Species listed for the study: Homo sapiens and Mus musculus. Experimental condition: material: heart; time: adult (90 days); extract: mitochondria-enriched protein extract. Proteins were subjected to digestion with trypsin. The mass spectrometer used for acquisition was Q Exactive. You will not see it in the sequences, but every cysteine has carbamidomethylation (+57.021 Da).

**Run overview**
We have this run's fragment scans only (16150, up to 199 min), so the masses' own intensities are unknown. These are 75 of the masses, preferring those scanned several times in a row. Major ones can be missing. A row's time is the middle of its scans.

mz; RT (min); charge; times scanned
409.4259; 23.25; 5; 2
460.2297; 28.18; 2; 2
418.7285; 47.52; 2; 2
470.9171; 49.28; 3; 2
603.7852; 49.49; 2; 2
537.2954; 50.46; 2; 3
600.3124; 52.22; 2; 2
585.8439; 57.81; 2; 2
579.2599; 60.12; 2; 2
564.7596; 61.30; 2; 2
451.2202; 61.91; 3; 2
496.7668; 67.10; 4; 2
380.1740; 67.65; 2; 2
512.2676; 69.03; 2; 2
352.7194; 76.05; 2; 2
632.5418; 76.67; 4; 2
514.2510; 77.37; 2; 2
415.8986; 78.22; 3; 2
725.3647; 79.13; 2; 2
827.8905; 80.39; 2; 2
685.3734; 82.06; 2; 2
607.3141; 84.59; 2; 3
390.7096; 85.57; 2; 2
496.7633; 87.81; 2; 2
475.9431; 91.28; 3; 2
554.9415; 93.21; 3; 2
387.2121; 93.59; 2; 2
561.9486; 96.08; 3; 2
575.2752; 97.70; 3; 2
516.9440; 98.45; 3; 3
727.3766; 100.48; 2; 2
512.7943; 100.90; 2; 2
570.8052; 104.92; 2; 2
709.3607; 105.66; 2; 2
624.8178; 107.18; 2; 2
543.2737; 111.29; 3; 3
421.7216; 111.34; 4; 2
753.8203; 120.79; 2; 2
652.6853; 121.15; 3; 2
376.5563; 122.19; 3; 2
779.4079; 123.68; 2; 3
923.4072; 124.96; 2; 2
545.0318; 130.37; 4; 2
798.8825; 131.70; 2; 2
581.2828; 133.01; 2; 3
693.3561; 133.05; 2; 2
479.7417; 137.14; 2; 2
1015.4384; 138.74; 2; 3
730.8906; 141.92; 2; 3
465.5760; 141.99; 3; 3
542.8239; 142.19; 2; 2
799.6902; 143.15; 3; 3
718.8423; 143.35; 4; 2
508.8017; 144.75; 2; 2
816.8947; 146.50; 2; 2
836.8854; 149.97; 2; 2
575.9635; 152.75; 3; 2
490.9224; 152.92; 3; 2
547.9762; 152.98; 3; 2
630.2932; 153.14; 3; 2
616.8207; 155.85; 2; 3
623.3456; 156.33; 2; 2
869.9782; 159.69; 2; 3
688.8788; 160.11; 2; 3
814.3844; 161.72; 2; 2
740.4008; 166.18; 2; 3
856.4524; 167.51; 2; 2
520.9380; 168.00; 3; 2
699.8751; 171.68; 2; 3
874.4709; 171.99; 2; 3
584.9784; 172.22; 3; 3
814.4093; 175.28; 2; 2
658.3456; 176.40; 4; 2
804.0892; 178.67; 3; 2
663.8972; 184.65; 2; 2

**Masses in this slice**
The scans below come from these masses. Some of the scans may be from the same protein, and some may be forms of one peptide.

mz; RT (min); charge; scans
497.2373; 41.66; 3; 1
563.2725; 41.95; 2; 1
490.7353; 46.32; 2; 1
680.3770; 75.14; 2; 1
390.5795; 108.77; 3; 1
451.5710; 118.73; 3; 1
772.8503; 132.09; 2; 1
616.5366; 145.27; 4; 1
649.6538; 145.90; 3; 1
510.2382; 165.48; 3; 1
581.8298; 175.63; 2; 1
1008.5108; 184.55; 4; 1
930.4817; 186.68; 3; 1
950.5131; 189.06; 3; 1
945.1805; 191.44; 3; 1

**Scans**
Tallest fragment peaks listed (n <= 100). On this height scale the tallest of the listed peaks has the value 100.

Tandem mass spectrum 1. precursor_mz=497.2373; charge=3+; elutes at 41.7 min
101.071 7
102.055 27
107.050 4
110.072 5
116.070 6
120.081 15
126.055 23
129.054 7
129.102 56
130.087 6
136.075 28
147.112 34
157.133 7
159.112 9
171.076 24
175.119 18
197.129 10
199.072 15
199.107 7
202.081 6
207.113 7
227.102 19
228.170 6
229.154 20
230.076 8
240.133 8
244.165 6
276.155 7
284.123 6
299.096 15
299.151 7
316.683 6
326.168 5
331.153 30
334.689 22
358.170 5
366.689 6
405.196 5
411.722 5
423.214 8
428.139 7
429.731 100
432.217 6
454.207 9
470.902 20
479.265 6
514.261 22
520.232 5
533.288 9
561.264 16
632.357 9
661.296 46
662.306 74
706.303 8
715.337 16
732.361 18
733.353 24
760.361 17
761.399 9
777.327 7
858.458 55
Top hit: ESNDSVPEVKEEK 99%
Source protein: Hydroxysteroid dehydrogenase-like protein 2 (Hsdl2, Q2TPA8)
Fragment assignments: 102.055 = a1, 129.102 = y1-H2O, 130.087 = y1-NH3, 147.112 = y1, 199.072 = b2-H2O, 276.155 = y2, 316.683 = y5²⁺, 326.168 = int(VPE), 405.196 = y3, 428.139 = b4-H2O, 429.731 = y7²⁺, 479.265 = y8²⁺, 533.288 = y4, 632.357 = y5, 761.399 = y6, 858.458 = y7

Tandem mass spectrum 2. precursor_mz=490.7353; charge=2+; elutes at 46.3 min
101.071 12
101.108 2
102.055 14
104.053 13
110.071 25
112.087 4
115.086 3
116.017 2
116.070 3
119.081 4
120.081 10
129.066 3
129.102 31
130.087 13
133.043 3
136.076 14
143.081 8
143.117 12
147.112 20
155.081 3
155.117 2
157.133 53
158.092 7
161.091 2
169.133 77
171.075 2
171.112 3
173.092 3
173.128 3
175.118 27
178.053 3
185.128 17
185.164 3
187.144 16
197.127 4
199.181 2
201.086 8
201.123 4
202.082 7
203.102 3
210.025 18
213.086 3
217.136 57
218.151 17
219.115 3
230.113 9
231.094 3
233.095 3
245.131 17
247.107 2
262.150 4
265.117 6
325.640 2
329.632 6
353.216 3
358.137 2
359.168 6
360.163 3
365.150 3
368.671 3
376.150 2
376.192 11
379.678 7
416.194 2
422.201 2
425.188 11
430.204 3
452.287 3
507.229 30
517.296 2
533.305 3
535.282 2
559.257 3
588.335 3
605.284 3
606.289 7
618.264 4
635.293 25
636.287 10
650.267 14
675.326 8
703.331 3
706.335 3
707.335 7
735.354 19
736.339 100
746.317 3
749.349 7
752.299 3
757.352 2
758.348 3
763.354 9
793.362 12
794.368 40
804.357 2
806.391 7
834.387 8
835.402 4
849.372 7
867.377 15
Top hit: LMTQMNSR 99%
Source protein: Hydroxysteroid dehydrogenase-like protein 2 (Hsdl2, Q2TPA8)
Fragment assignments: 101.071 = Imm-Q, 104.053 = Imm-M, 112.087 = Imm-R-NH3, 158.092 = y1-NH3, 175.118 = y1, 217.136 = a2, 245.131 = b2, 262.150 = y2, 359.168 = y3-NH3, 360.163 = y6-NH3²⁺, 368.671 = y6²⁺, 376.192 = y3, 425.188 = y7-H2O²⁺, 507.229 = y4, 618.264 = y5-NH3, 635.293 = y5, 736.339 = y6, 849.372 = y7-H2O, 867.377 = y7

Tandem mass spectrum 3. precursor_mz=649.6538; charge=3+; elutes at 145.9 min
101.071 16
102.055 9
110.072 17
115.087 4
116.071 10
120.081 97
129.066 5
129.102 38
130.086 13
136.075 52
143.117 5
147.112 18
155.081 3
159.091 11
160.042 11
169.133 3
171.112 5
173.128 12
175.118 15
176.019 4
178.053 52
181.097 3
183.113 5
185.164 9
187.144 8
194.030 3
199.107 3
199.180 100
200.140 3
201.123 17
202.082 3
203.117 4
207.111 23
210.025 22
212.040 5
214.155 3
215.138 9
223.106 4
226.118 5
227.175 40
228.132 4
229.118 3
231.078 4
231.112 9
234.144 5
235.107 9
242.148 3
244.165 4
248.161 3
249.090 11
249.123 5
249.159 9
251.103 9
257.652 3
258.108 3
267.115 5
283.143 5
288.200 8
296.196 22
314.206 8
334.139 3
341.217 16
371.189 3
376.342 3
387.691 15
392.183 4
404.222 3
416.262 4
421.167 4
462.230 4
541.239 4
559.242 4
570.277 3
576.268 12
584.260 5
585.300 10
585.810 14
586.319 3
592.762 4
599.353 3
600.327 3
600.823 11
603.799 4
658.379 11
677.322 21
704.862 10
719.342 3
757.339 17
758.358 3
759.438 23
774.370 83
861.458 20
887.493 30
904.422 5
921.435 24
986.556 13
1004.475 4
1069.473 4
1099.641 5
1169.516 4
Top hit: LIYSTSLTM(ox)FPTNNNSK 95%
Source protein: NADH-ubiquinone oxidoreductase chain 2 (mt-Nd2, P03893)
Fragment assignments: 120.081 = Imm-F, 129.102 = y1-H2O, 130.086 = y1-NH3, 136.075 = Imm-Y, 147.112 = y1, 171.112 = int(PT-CO), 173.128 = int(SL-CO), 181.097 = int(PT-H2O), 183.113 = int(SL-H2O), 187.144 = int(LT-CO), 199.107 = int(PT), 199.180 = a2, 201.123 = int(SL), 202.082 = int(NS), 215.138 = int(LT), 223.106 = y4-NH3²⁺, 227.175 = b2, 231.078 = int(TM(ox)-H2O), 234.144 = y2, 249.090 = int(TM(ox)), 251.103 = int(YS), 387.691 = y7²⁺, 462.230 = y4, 559.242 = y5-NH3, 576.268 = y5, 677.322 = y6, 757.339 = y7-NH3, 774.370 = y7, 861.458 = b8-H2O, 904.422 = y8-NH3, 921.435 = y8, 1004.475 = y9-CH4SO, 1169.516 = y10

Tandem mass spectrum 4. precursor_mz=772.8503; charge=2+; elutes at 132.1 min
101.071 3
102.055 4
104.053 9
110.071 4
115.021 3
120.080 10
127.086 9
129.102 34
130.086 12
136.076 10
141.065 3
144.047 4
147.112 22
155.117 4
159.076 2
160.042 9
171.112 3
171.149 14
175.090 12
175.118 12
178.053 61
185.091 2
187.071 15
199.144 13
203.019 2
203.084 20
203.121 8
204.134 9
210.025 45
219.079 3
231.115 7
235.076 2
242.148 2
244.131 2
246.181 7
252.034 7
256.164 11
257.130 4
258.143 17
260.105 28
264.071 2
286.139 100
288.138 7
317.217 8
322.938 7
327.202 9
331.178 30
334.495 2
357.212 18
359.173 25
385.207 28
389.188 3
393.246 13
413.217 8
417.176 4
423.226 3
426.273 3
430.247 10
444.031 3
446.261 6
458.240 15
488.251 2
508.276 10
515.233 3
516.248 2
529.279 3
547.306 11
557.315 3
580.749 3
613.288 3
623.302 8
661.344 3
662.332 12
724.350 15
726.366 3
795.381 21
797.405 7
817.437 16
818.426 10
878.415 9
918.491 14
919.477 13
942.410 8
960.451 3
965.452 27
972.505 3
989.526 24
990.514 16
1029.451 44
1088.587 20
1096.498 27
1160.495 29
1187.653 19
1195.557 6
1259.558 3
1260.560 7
Top hit: ADVVMSM(ox)ATDDFVK 99%
Source protein: Hydroxysteroid dehydrogenase-like protein 2 (Hsdl2, Q2TPA8)
Fragment assignments: 104.053 = Imm-M, 120.080 = Imm-F, 129.102 = y1-H2O, 130.086 = y1-NH3, 147.112 = y1, 159.076 = a2, 187.071 = b2, 246.181 = y2, 258.143 = a3, 286.139 = b3, 357.212 = a4, 385.207 = b4, 389.188 = y7-H2O²⁺, 393.246 = y3, 488.251 = a5, 508.276 = y4, 515.233 = y9²⁺, 516.248 = b5, 580.749 = y10²⁺, 623.302 = y5, 724.350 = y6, 795.381 = y7, 965.452 = y9-CH4SO, 1029.451 = y9, 1096.498 = y10-CH4SO, 1160.495 = y10, 1195.557 = y11-CH4SO, 1259.558 = y11
Looks chimeric with: AMGVVVATGVNTEIGK (2+), giving 203.084 = b2, 204.134 = y2, 260.105 = b3, 317.217 = y3, 359.173 = b4, 446.261 = y4, 458.240 = b5, 547.306 = y5, 817.437 = y8, 918.491 = y9, 989.526 = y10, 1088.587 = y11, 1187.653 = y12

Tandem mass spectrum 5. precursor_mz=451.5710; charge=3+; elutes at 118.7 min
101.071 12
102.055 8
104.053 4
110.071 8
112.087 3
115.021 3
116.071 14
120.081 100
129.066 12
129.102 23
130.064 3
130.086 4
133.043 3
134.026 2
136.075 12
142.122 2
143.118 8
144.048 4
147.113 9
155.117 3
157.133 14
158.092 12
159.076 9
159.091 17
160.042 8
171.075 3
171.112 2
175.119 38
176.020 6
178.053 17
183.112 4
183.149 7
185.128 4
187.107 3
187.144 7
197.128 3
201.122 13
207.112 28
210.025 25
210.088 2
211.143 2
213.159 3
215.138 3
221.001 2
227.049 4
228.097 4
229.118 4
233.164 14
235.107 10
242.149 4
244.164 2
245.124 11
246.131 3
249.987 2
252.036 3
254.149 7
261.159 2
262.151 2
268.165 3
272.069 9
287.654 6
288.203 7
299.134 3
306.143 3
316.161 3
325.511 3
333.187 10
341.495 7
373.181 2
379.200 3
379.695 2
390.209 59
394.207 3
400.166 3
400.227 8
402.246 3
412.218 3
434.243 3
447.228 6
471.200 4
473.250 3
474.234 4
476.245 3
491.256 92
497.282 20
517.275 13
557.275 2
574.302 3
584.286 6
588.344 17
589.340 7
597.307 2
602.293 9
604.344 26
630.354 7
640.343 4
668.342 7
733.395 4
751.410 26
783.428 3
Top hit: LAGCTVFITGASR 99%
Source protein: Hydroxysteroid dehydrogenase-like protein 2 (Hsdl2, Q2TPA8)
Fragment assignments: 101.071 = int(AG-CO), 112.087 = Imm-R-NH3, 120.081 = Imm-F, 129.066 = int(AG), 133.043 = Imm-C(cam), 157.133 = a2, 158.092 = y1-NH3, 159.076 = int(TG), 175.119 = y1, 183.112 = int(TV-H2O), 185.128 = b2, 187.144 = int(IT-CO), 197.128 = int(IT-H2O), 201.122 = int(TV), 215.138 = int(IT), 233.164 = int(FI-CO), 242.149 = b3, 245.124 = y2-NH3, 246.131 = y5²⁺, 261.159 = int(FI), 262.151 = y2, 316.161 = y3-NH3, 333.187 = y3, 373.181 = y4-NH3, 390.209 = y4, 473.250 = y5-H2O, 474.234 = y5-NH3, 491.256 = y5, 574.302 = a6, 584.286 = b6-H2O, 602.293 = b6, 604.344 = y6, 733.395 = y7-H2O, 751.410 = y7

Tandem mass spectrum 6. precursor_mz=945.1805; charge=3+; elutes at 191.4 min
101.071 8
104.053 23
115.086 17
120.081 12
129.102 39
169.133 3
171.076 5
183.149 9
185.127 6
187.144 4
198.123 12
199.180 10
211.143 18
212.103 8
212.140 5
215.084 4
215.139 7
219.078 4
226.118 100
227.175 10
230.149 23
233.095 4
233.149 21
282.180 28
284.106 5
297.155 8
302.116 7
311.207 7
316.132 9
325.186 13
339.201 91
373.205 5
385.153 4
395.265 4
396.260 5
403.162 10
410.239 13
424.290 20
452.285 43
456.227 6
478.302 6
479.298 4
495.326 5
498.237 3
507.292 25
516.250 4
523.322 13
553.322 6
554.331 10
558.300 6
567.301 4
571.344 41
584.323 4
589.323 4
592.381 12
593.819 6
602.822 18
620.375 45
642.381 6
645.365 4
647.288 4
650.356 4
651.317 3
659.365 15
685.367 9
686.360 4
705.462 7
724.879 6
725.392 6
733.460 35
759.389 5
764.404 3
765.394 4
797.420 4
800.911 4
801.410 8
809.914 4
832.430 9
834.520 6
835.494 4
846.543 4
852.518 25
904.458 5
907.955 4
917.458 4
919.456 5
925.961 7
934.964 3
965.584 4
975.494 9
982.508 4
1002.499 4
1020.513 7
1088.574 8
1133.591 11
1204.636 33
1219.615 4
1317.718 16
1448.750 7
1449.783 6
Top hit: TKPNLMFSTLAIMSTMTLPLAPQLIT 99%
Source protein: NADH-ubiquinone oxidoreductase chain 2 (mt-Nd2, P03893)
Fragment assignments: 101.071 = Imm-Q, 104.053 = Imm-M, 120.081 = Imm-F, 212.140 = b2-H2O, 215.139 = y2-H2O, 230.149 = b2, 233.149 = y2, 282.180 = int(PLA), 297.155 = int(APQ), 325.186 = int(PNL), 339.201 = int(PQL), 373.205 = int(STLA), 395.265 = int(LPLA), 410.239 = int(LAPQ), 452.285 = int(PQLI), 456.227 = int(PNLM), 507.292 = int(PLAPQ), 554.331 = b5, 558.300 = b10-H2O²⁺, 567.301 = b10²⁺, 571.344 = y5, 593.819 = b11-H2O²⁺, 602.822 = b11²⁺, 620.375 = int(PLAPQL), 642.381 = y6, 650.356 = b12-H2O²⁺, 659.365 = b12²⁺, 685.367 = b6, 724.879 = b13²⁺, 759.389 = b14-H2O²⁺, 809.914 = b15-H2O²⁺, 832.430 = b7, 834.520 = y8-H2O, 835.494 = y8-NH3, 852.518 = y8, 919.456 = b8, 925.961 = b17-H2O²⁺, 934.964 = b17²⁺, 965.584 = y9, 982.508 = b18-H2O²⁺, 1002.499 = b9-H2O, 1020.513 = b9, 1133.591 = b10, 1204.636 = b11, 1317.718 = b12, 1448.750 = b13

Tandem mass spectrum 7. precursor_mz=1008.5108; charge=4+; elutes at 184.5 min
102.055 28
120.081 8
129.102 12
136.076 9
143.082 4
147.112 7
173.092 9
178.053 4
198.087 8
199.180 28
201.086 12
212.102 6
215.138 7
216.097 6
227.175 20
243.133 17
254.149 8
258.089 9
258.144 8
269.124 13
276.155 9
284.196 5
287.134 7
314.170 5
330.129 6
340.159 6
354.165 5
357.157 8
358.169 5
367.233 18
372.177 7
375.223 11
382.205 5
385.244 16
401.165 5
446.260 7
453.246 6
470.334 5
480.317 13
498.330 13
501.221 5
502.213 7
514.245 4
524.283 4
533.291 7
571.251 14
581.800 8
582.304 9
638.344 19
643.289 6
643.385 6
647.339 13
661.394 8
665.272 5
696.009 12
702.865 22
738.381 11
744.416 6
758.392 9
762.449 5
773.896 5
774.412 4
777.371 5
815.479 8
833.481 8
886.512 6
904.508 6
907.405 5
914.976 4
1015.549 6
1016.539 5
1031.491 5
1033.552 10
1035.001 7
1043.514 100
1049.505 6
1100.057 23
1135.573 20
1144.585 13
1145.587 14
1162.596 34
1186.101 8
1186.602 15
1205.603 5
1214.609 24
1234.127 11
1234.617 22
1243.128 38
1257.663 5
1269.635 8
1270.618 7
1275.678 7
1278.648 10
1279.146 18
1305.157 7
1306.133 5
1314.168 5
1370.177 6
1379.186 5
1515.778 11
Top hit: LLGTIYTAAEEIEAAGGTALPCVVDVRDEQQINSAVEK 99%
Source protein: Hydroxysteroid dehydrogenase-like protein 2 (Hsdl2, Q2TPA8)
Fragment assignments: 102.055 = Imm-E, 129.102 = y1-H2O, 136.076 = Imm-Y, 143.082 = int(AA), 147.112 = y1, 173.092 = int(TA), 198.087 = int(GGT-H2O), 199.180 = a2, 201.086 = int(AE), 215.138 = int(TI), 216.097 = int(GGT), 227.175 = b2, 243.133 = int(EI), 258.089 = int(PC), 258.144 = y2-H2O, 276.155 = y2, 284.196 = b3, 287.134 = int(AGGT), 314.170 = int(IEA), 330.129 = int(AEE), 354.165 = int(EEI-H2O), 357.157 = int(PCV), 367.233 = b4-H2O, 372.177 = int(EEI), 375.223 = y3, 385.244 = b4, 401.165 = int(AAEE), 446.260 = y4, 470.334 = a5, 480.317 = b5-H2O, 498.330 = b5, 501.221 = int(EEIE), 533.291 = y5, 571.251 = int(PCVVD), 643.385 = b6-H2O, 647.339 = y6, 661.394 = b6, 696.009 = y18³⁺, 744.416 = b7-H2O, 758.392 = y13²⁺, 762.449 = b7, 815.479 = b8-H2O, 833.481 = b8, 886.512 = b9-H2O, 904.508 = b9, 914.976 = y16²⁺, 1015.549 = b10-H2O, 1016.539 = y9, 1033.552 = b10, 1035.001 = y18-NH3²⁺, 1043.514 = y18²⁺, 1100.057 = y19²⁺, 1135.573 = y20²⁺, 1144.585 = b11-H2O, 1145.587 = y10, 1162.596 = b11, 1186.101 = y21²⁺, 1186.602 = y21²⁺+i, 1205.603 = y22-H2O²⁺, 1214.609 = y22²⁺, 1234.127 = y23-H2O²⁺, 1234.617 = y23-NH3²⁺, 1243.128 = y23²⁺, 1257.663 = b12-H2O, 1269.635 = y24-H2O²⁺, 1275.678 = b12, 1278.648 = y24²⁺, 1279.146 = y24²⁺+i, 1305.157 = y25-H2O²⁺, 1314.168 = y25²⁺, 1370.177 = y26-NH3²⁺, 1515.778 = y13

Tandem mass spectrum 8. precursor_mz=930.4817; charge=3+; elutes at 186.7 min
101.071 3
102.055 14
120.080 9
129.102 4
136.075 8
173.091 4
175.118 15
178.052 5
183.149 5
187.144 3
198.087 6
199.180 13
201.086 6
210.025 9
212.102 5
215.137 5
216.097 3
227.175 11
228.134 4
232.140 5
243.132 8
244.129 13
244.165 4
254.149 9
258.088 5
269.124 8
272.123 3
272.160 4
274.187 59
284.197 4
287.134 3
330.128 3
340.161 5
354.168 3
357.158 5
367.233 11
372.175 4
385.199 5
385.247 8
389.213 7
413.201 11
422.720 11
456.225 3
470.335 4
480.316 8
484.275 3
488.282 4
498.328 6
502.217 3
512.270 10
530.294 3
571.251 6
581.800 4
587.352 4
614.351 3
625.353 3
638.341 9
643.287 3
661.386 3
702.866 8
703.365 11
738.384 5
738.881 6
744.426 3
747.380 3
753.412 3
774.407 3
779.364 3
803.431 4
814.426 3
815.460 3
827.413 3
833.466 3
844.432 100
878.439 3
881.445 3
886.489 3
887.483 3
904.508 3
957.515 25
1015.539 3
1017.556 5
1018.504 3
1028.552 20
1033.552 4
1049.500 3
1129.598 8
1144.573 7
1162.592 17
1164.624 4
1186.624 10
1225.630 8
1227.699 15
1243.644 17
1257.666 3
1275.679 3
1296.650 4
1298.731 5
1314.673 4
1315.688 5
Compared with scan 7, the neutral mass is about 1241.59 Da lighter. The peaks in common include scan 7's b4, b5, b6, b8, b9, b10, b11 and b12. Moved by the same mass, divided by the ion's charge: scan 7's y13 to 274.187 (y2 here), y18²⁺ to 422.720 (y7²⁺ here).
Top hit: LLGTIYTAAEEIEAAGGTALPCVVDVR 99%
Source protein: Hydroxysteroid dehydrogenase-like protein 2 (Hsdl2, Q2TPA8)
Fragment assignments: 102.055 = Imm-E, 136.075 = Imm-Y, 173.091 = int(TA), 175.118 = y1, 187.144 = int(TI-CO), 198.087 = int(GGT-H2O), 199.180 = a2, 201.086 = int(AE), 215.137 = int(TI), 216.097 = int(GGT), 227.175 = b2, 243.132 = int(EI), 244.129 = int(TAA), 254.149 = int(LGT-H2O), 258.088 = int(PC), 272.123 = int(AAE), 272.160 = int(LGT), 274.187 = y2, 284.197 = b3, 287.134 = int(AGGT), 330.128 = int(AEE), 354.168 = int(EEI-H2O), 357.158 = int(PCV), 367.233 = b4-H2O, 372.175 = int(EEI), 385.247 = b4, 389.213 = y3, 422.720 = y7²⁺, 456.225 = int(PCVV), 470.335 = a5, 480.316 = b5-H2O, 488.282 = y4, 498.328 = b5, 571.251 = int(PCVVD), 587.352 = y5, 661.386 = b6, 744.426 = b7-H2O, 747.380 = y6, 814.426 = y16²⁺, 815.460 = b8-H2O, 827.413 = y7-NH3, 833.466 = b8, 844.432 = y7, 904.508 = b9, 957.515 = y8, 1015.539 = b10-H2O, 1028.552 = y9, 1033.552 = b10, 1129.598 = y10, 1162.592 = b11, 1186.624 = y11, 1225.630 = y12-H2O, 1243.644 = y12, 1257.666 = b12-H2O, 1275.679 = b12, 1314.673 = y13

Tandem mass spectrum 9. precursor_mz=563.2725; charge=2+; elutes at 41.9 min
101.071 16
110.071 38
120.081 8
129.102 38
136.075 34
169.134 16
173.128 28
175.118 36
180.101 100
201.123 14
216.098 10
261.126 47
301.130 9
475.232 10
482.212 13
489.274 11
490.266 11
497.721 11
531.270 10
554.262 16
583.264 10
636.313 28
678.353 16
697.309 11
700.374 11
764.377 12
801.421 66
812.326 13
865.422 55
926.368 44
Top hit: LM(ox)TQM(ox)NSRL 99%
Source protein: Hydroxysteroid dehydrogenase-like protein 2 (Hsdl2, Q2TPA8)
Fragment assignments: 101.071 = Imm-Q, 261.126 = b2, 489.274 = y4, 497.721 = b8²⁺, 531.270 = precursor-CH4SO²⁺, 554.262 = precursor-H2O²⁺, 636.313 = y5, 700.374 = y6-CH4SO, 764.377 = y6, 801.421 = y7-CH4SO, 865.422 = y7

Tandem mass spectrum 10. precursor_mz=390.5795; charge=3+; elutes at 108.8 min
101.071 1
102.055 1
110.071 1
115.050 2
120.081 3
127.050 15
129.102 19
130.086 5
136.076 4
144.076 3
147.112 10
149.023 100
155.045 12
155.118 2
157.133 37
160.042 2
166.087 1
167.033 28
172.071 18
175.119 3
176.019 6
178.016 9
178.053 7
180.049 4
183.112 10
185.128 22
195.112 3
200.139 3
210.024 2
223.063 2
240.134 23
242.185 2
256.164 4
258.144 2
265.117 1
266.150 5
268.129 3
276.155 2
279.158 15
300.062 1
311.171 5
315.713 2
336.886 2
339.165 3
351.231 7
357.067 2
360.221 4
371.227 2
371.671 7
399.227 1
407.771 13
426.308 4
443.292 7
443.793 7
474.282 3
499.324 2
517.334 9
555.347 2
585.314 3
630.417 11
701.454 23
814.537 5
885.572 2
Top hit: GNIALAIKLEK 99%
Source protein: Hydroxysteroid dehydrogenase-like protein 2 (Hsdl2, Q2TPA8)
Fragment assignments: 102.055 = Imm-E, 129.102 = y1-H2O, 130.086 = y1-NH3, 144.076 = a2, 147.112 = y1, 155.045 = b2-NH3, 172.071 = b2, 256.164 = int(ALA), 258.144 = y2-H2O, 268.129 = b3-NH3, 276.155 = y2, 315.713 = y5²⁺, 339.165 = b4-NH3, 351.231 = y6²⁺, 371.227 = y3-H2O, 407.771 = y7²⁺, 426.308 = int(LAIK), 443.292 = y8²⁺, 443.793 = y8²⁺+i, 499.324 = y4-H2O, 517.334 = y4, 630.417 = y5, 701.454 = y6, 814.537 = y7, 885.572 = y8

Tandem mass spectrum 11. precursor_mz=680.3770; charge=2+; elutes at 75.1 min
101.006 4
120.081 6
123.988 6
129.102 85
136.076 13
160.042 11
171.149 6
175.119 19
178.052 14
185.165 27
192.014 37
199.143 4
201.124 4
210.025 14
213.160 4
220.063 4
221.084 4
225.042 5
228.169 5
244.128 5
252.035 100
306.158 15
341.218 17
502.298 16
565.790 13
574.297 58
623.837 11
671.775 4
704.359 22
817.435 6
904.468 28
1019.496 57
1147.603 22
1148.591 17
Top hit: IVKDSLSDEVVR 99%
Source protein: Hydroxysteroid dehydrogenase-like protein 2 (Hsdl2, Q2TPA8)
Fragment assignments: 171.149 = int(VV-CO), 175.119 = y1, 185.165 = a2, 199.143 = int(VV), 201.124 = int(SL), 213.160 = b2, 228.169 = int(VK), 244.128 = int(KD), 502.298 = y4, 565.790 = y10-NH3²⁺, 574.297 = y10²⁺, 623.837 = y11²⁺, 704.359 = y6, 817.435 = y7, 904.468 = y8, 1019.496 = y9, 1147.603 = y10

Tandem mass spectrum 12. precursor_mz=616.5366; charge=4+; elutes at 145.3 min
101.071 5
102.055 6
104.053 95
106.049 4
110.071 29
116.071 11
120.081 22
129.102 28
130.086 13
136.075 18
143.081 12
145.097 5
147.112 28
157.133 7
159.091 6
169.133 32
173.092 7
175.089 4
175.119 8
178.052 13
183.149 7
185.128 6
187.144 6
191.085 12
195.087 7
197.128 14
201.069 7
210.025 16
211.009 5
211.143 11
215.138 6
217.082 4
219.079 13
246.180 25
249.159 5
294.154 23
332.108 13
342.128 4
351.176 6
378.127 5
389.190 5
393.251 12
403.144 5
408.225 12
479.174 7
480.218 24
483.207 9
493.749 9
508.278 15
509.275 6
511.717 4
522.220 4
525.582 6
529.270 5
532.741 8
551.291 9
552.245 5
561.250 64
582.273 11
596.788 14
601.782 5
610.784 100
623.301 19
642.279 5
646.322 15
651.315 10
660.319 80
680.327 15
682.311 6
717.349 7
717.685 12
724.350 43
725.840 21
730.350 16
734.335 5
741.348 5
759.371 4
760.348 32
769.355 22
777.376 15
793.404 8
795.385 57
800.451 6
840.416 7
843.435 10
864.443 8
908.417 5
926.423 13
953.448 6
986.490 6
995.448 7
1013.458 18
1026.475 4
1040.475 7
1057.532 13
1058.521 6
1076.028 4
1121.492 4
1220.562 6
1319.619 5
Relative to scan 4, this peptide measures about 918.43 Da heavier. Shared peaks include scan 4's y1, y2, y3, y4, y5, y6 and y7.
Top hit: VGHGEPSDRADVVMSMATDDFVK 99%
Source protein: Hydroxysteroid dehydrogenase-like protein 2 (Hsdl2, Q2TPA8)
Fragment assignments: 102.055 = Imm-E, 104.053 = Imm-M, 110.071 = Imm-H, 120.081 = Imm-F, 129.102 = a2, 130.086 = y1-NH3, 145.097 = int(AT-CO), 147.112 = y1, 173.092 = int(AT), 191.085 = int(MS-CO), 195.087 = int(GH), 197.128 = y3²⁺, 201.069 = int(MS-H2O), 217.082 = int(TD), 219.079 = int(MS), 246.180 = y2, 294.154 = b3, 332.108 = int(TDD), 351.176 = b4, 378.127 = int(DDF), 389.190 = y7-H2O²⁺, 393.251 = y3, 403.144 = int(ATDD), 479.174 = int(TDDF), 480.218 = b5, 508.278 = y4, 552.245 = b11-H2O²⁺, 561.250 = b11²⁺, 601.782 = b12-H2O²⁺, 610.784 = b12²⁺, 623.301 = y5, 642.279 = int(PSDRAD), 651.315 = b13-H2O²⁺, 660.319 = b13²⁺, 724.350 = y6, 725.840 = b14²⁺, 760.348 = b15-H2O²⁺, 769.355 = b15²⁺, 777.376 = y7-H2O, 795.385 = y7, 908.417 = y8-H2O, 926.423 = y8, 995.448 = y9-H2O, 1013.458 = y9, 1121.492 = b11, 1220.562 = b12, 1319.619 = b13

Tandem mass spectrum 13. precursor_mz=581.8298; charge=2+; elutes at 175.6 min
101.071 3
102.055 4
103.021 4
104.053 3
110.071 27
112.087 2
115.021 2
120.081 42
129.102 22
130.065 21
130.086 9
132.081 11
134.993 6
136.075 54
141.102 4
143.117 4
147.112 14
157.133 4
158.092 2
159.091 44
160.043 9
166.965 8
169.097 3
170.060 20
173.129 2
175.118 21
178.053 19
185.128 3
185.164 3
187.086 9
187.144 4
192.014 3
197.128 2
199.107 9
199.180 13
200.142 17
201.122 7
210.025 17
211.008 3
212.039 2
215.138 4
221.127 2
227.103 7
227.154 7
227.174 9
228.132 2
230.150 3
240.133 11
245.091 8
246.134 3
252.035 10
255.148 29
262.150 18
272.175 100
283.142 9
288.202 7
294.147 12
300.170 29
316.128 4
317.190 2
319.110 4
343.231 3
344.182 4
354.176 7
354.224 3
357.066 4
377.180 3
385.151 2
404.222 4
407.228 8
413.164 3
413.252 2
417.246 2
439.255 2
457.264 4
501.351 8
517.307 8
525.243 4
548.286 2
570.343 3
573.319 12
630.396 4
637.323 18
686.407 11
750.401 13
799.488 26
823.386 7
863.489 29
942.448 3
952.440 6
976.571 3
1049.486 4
Top hit: WIIITELM(ox)K 99%
Source protein: NADH-ubiquinone oxidoreductase chain 2 (mt-Nd2, P03893)
Fragment assignments: 102.055 = Imm-E, 104.053 = Imm-M, 129.102 = y1-H2O, 130.086 = y1-NH3, 147.112 = y1, 159.091 = Imm-W, 230.150 = y2-CH4SO, 272.175 = a2, 294.147 = y2, 300.170 = b2, 343.231 = y3-CH4SO, 344.182 = int(ITE), 407.228 = y3, 413.252 = b3, 457.264 = int(IITE), 573.319 = precursor-NH3²⁺, 637.323 = y5, 686.407 = y6-CH4SO, 750.401 = y6, 799.488 = y7-CH4SO, 863.489 = y7, 976.571 = y8

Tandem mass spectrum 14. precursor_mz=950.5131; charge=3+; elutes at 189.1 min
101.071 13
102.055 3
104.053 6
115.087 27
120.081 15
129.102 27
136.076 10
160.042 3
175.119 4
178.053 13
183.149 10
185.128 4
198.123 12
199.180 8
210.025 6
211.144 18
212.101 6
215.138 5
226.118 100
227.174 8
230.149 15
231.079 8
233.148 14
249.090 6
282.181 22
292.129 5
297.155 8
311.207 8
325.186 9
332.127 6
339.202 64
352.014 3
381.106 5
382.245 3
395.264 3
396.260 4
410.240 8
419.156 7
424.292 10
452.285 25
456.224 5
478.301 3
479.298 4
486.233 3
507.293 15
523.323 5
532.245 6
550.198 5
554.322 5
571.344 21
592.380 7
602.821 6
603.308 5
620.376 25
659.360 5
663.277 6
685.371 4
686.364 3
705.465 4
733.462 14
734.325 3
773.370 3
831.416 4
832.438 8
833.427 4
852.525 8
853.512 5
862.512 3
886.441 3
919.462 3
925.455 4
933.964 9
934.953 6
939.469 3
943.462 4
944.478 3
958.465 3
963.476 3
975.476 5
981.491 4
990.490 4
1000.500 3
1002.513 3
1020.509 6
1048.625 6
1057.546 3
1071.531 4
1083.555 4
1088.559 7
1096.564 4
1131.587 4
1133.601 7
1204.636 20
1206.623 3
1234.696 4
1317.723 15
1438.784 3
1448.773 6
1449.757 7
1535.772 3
Against scan 6, the neutral mass is about 16.00 Da heavier. Recurring here: that scan's b11, b11²⁺, b12, b12²⁺, b13, y2, y5 and y8.
Top hit: TKPNLMFSTLAIMSTM(ox)TLPLAPQLIT 95%
Source protein: NADH-ubiquinone oxidoreductase chain 2 (mt-Nd2, P03893)
Fragment assignments: 101.071 = Imm-Q, 102.055 = y1-H2O, 104.053 = Imm-M, 120.081 = Imm-F, 215.138 = y2-H2O, 230.149 = b2, 233.148 = y2, 282.181 = int(PLA), 297.155 = int(APQ), 325.186 = int(PNL), 339.202 = int(PQL), 395.264 = int(LPLA), 410.240 = int(LAPQ), 452.285 = int(PQLI), 456.224 = int(PNLM), 507.293 = int(PLAPQ), 554.322 = b5, 571.344 = y5, 602.821 = b11²⁺, 620.376 = int(PLAPQL), 659.360 = b12²⁺, 685.371 = b6, 832.438 = b7, 852.525 = y8, 919.462 = b8, 933.964 = b17-H2O²⁺, 990.490 = b18-H2O²⁺, 1002.513 = b9-H2O, 1020.509 = b9, 1048.625 = y10-H2O, 1131.587 = b21-NH3²⁺, 1133.601 = b10, 1204.636 = b11, 1317.723 = b12, 1448.773 = b13, 1535.772 = b14

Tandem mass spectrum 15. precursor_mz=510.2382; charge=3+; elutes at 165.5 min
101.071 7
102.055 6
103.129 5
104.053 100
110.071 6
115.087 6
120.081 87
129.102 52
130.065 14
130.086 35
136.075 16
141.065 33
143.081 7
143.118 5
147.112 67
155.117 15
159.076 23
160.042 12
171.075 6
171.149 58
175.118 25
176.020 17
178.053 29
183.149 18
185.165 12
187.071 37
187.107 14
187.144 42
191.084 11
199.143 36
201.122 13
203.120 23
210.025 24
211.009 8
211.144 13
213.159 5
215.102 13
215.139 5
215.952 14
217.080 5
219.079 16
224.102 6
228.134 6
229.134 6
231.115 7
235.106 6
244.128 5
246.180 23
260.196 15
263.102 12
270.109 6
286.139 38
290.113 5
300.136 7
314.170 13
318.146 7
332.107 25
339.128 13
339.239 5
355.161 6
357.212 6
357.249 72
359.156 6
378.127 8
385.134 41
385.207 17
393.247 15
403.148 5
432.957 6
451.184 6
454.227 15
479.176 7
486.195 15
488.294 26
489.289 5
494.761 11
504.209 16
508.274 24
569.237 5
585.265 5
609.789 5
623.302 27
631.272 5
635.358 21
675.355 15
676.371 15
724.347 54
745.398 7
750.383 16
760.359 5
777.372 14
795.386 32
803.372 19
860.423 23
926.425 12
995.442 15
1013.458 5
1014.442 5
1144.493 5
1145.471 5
Against scan 4, the neutral mass is about 15.99 Da lighter. Shared peaks include scan 4's b4, y1, y2, y3, y4, y5, y6 and y7. Shifted by that mass: that scan's y9 to 1013.458, y10 to 1144.493.
Top hit: ADVVMSMATDDFVK 99%
Source protein: Hydroxysteroid dehydrogenase-like protein 2 (Hsdl2, Q2TPA8)
Fragment assignments: 104.053 = Imm-M, 120.081 = Imm-F, 129.102 = y1-H2O, 130.086 = y1-NH3, 147.112 = y1, 159.076 = a2, 187.071 = b2, 246.180 = y2, 286.139 = b3, 300.136 = int(VMS-H2O), 314.170 = int(DVV), 318.146 = int(VMS), 332.107 = int(TDD), 357.212 = a4, 378.127 = int(DDF), 385.207 = b4, 393.247 = y3, 479.176 = int(TDDF), 508.274 = y4, 585.265 = b6-H2O, 623.302 = y5, 724.347 = y6, 777.372 = y7-H2O, 795.386 = y7, 926.425 = y8, 995.442 = y9-H2O, 1013.458 = y9, 1144.493 = y10

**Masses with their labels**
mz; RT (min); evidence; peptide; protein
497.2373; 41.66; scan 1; ESNDSVPEVKEEK; Hsdl2
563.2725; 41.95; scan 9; LM(ox)TQM(ox)NSRL; Hsdl2
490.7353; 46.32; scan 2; LMTQMNSR; Hsdl2
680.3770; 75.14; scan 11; IVKDSLSDEVVR; Hsdl2
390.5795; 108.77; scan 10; GNIALAIKLEK; Hsdl2
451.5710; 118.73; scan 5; LAGCTVFITGASR; Hsdl2
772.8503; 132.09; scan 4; ADVVMSM(ox)ATDDFVK; Hsdl2
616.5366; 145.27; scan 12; VGHGEPSDRADVVMSMATDDFVK; Hsdl2
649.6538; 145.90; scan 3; LIYSTSLTM(ox)FPTNNNSK; mt-Nd2
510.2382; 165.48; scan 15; ADVVMSMATDDFVK; Hsdl2
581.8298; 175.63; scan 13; WIIITELM(ox)K; mt-Nd2
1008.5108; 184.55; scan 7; LLGTIYTAAEEIEAAGGTALPCVVDVRDEQQINSAVEK; Hsdl2
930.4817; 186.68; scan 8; LLGTIYTAAEEIEAAGGTALPCVVDVR; Hsdl2
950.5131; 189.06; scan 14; TKPNLMFSTLAIMSTM(ox)TLPLAPQLIT; mt-Nd2
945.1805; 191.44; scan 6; TKPNLMFSTLAIMSTMTLPLAPQLIT; mt-Nd2

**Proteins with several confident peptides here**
- Scans 1, 2, 4, 5, 7, 8, 9, 10, 11, 12 and 15: 10 peptides of Hydroxysteroid dehydrogenase-like protein 2 (Hsdl2, Q2TPA8). These scans cover residues 8-20, 50-87, 286-298, 388-399, 428-450 and 471-490 of its 490 residues.
- Scans 3, 6, 13 and 14: 3 peptides of NADH-ubiquinone oxidoreductase chain 2 (mt-Nd2, P03893). These scans cover residues 264-272, 296-312 and 320-345 of its 345 residues.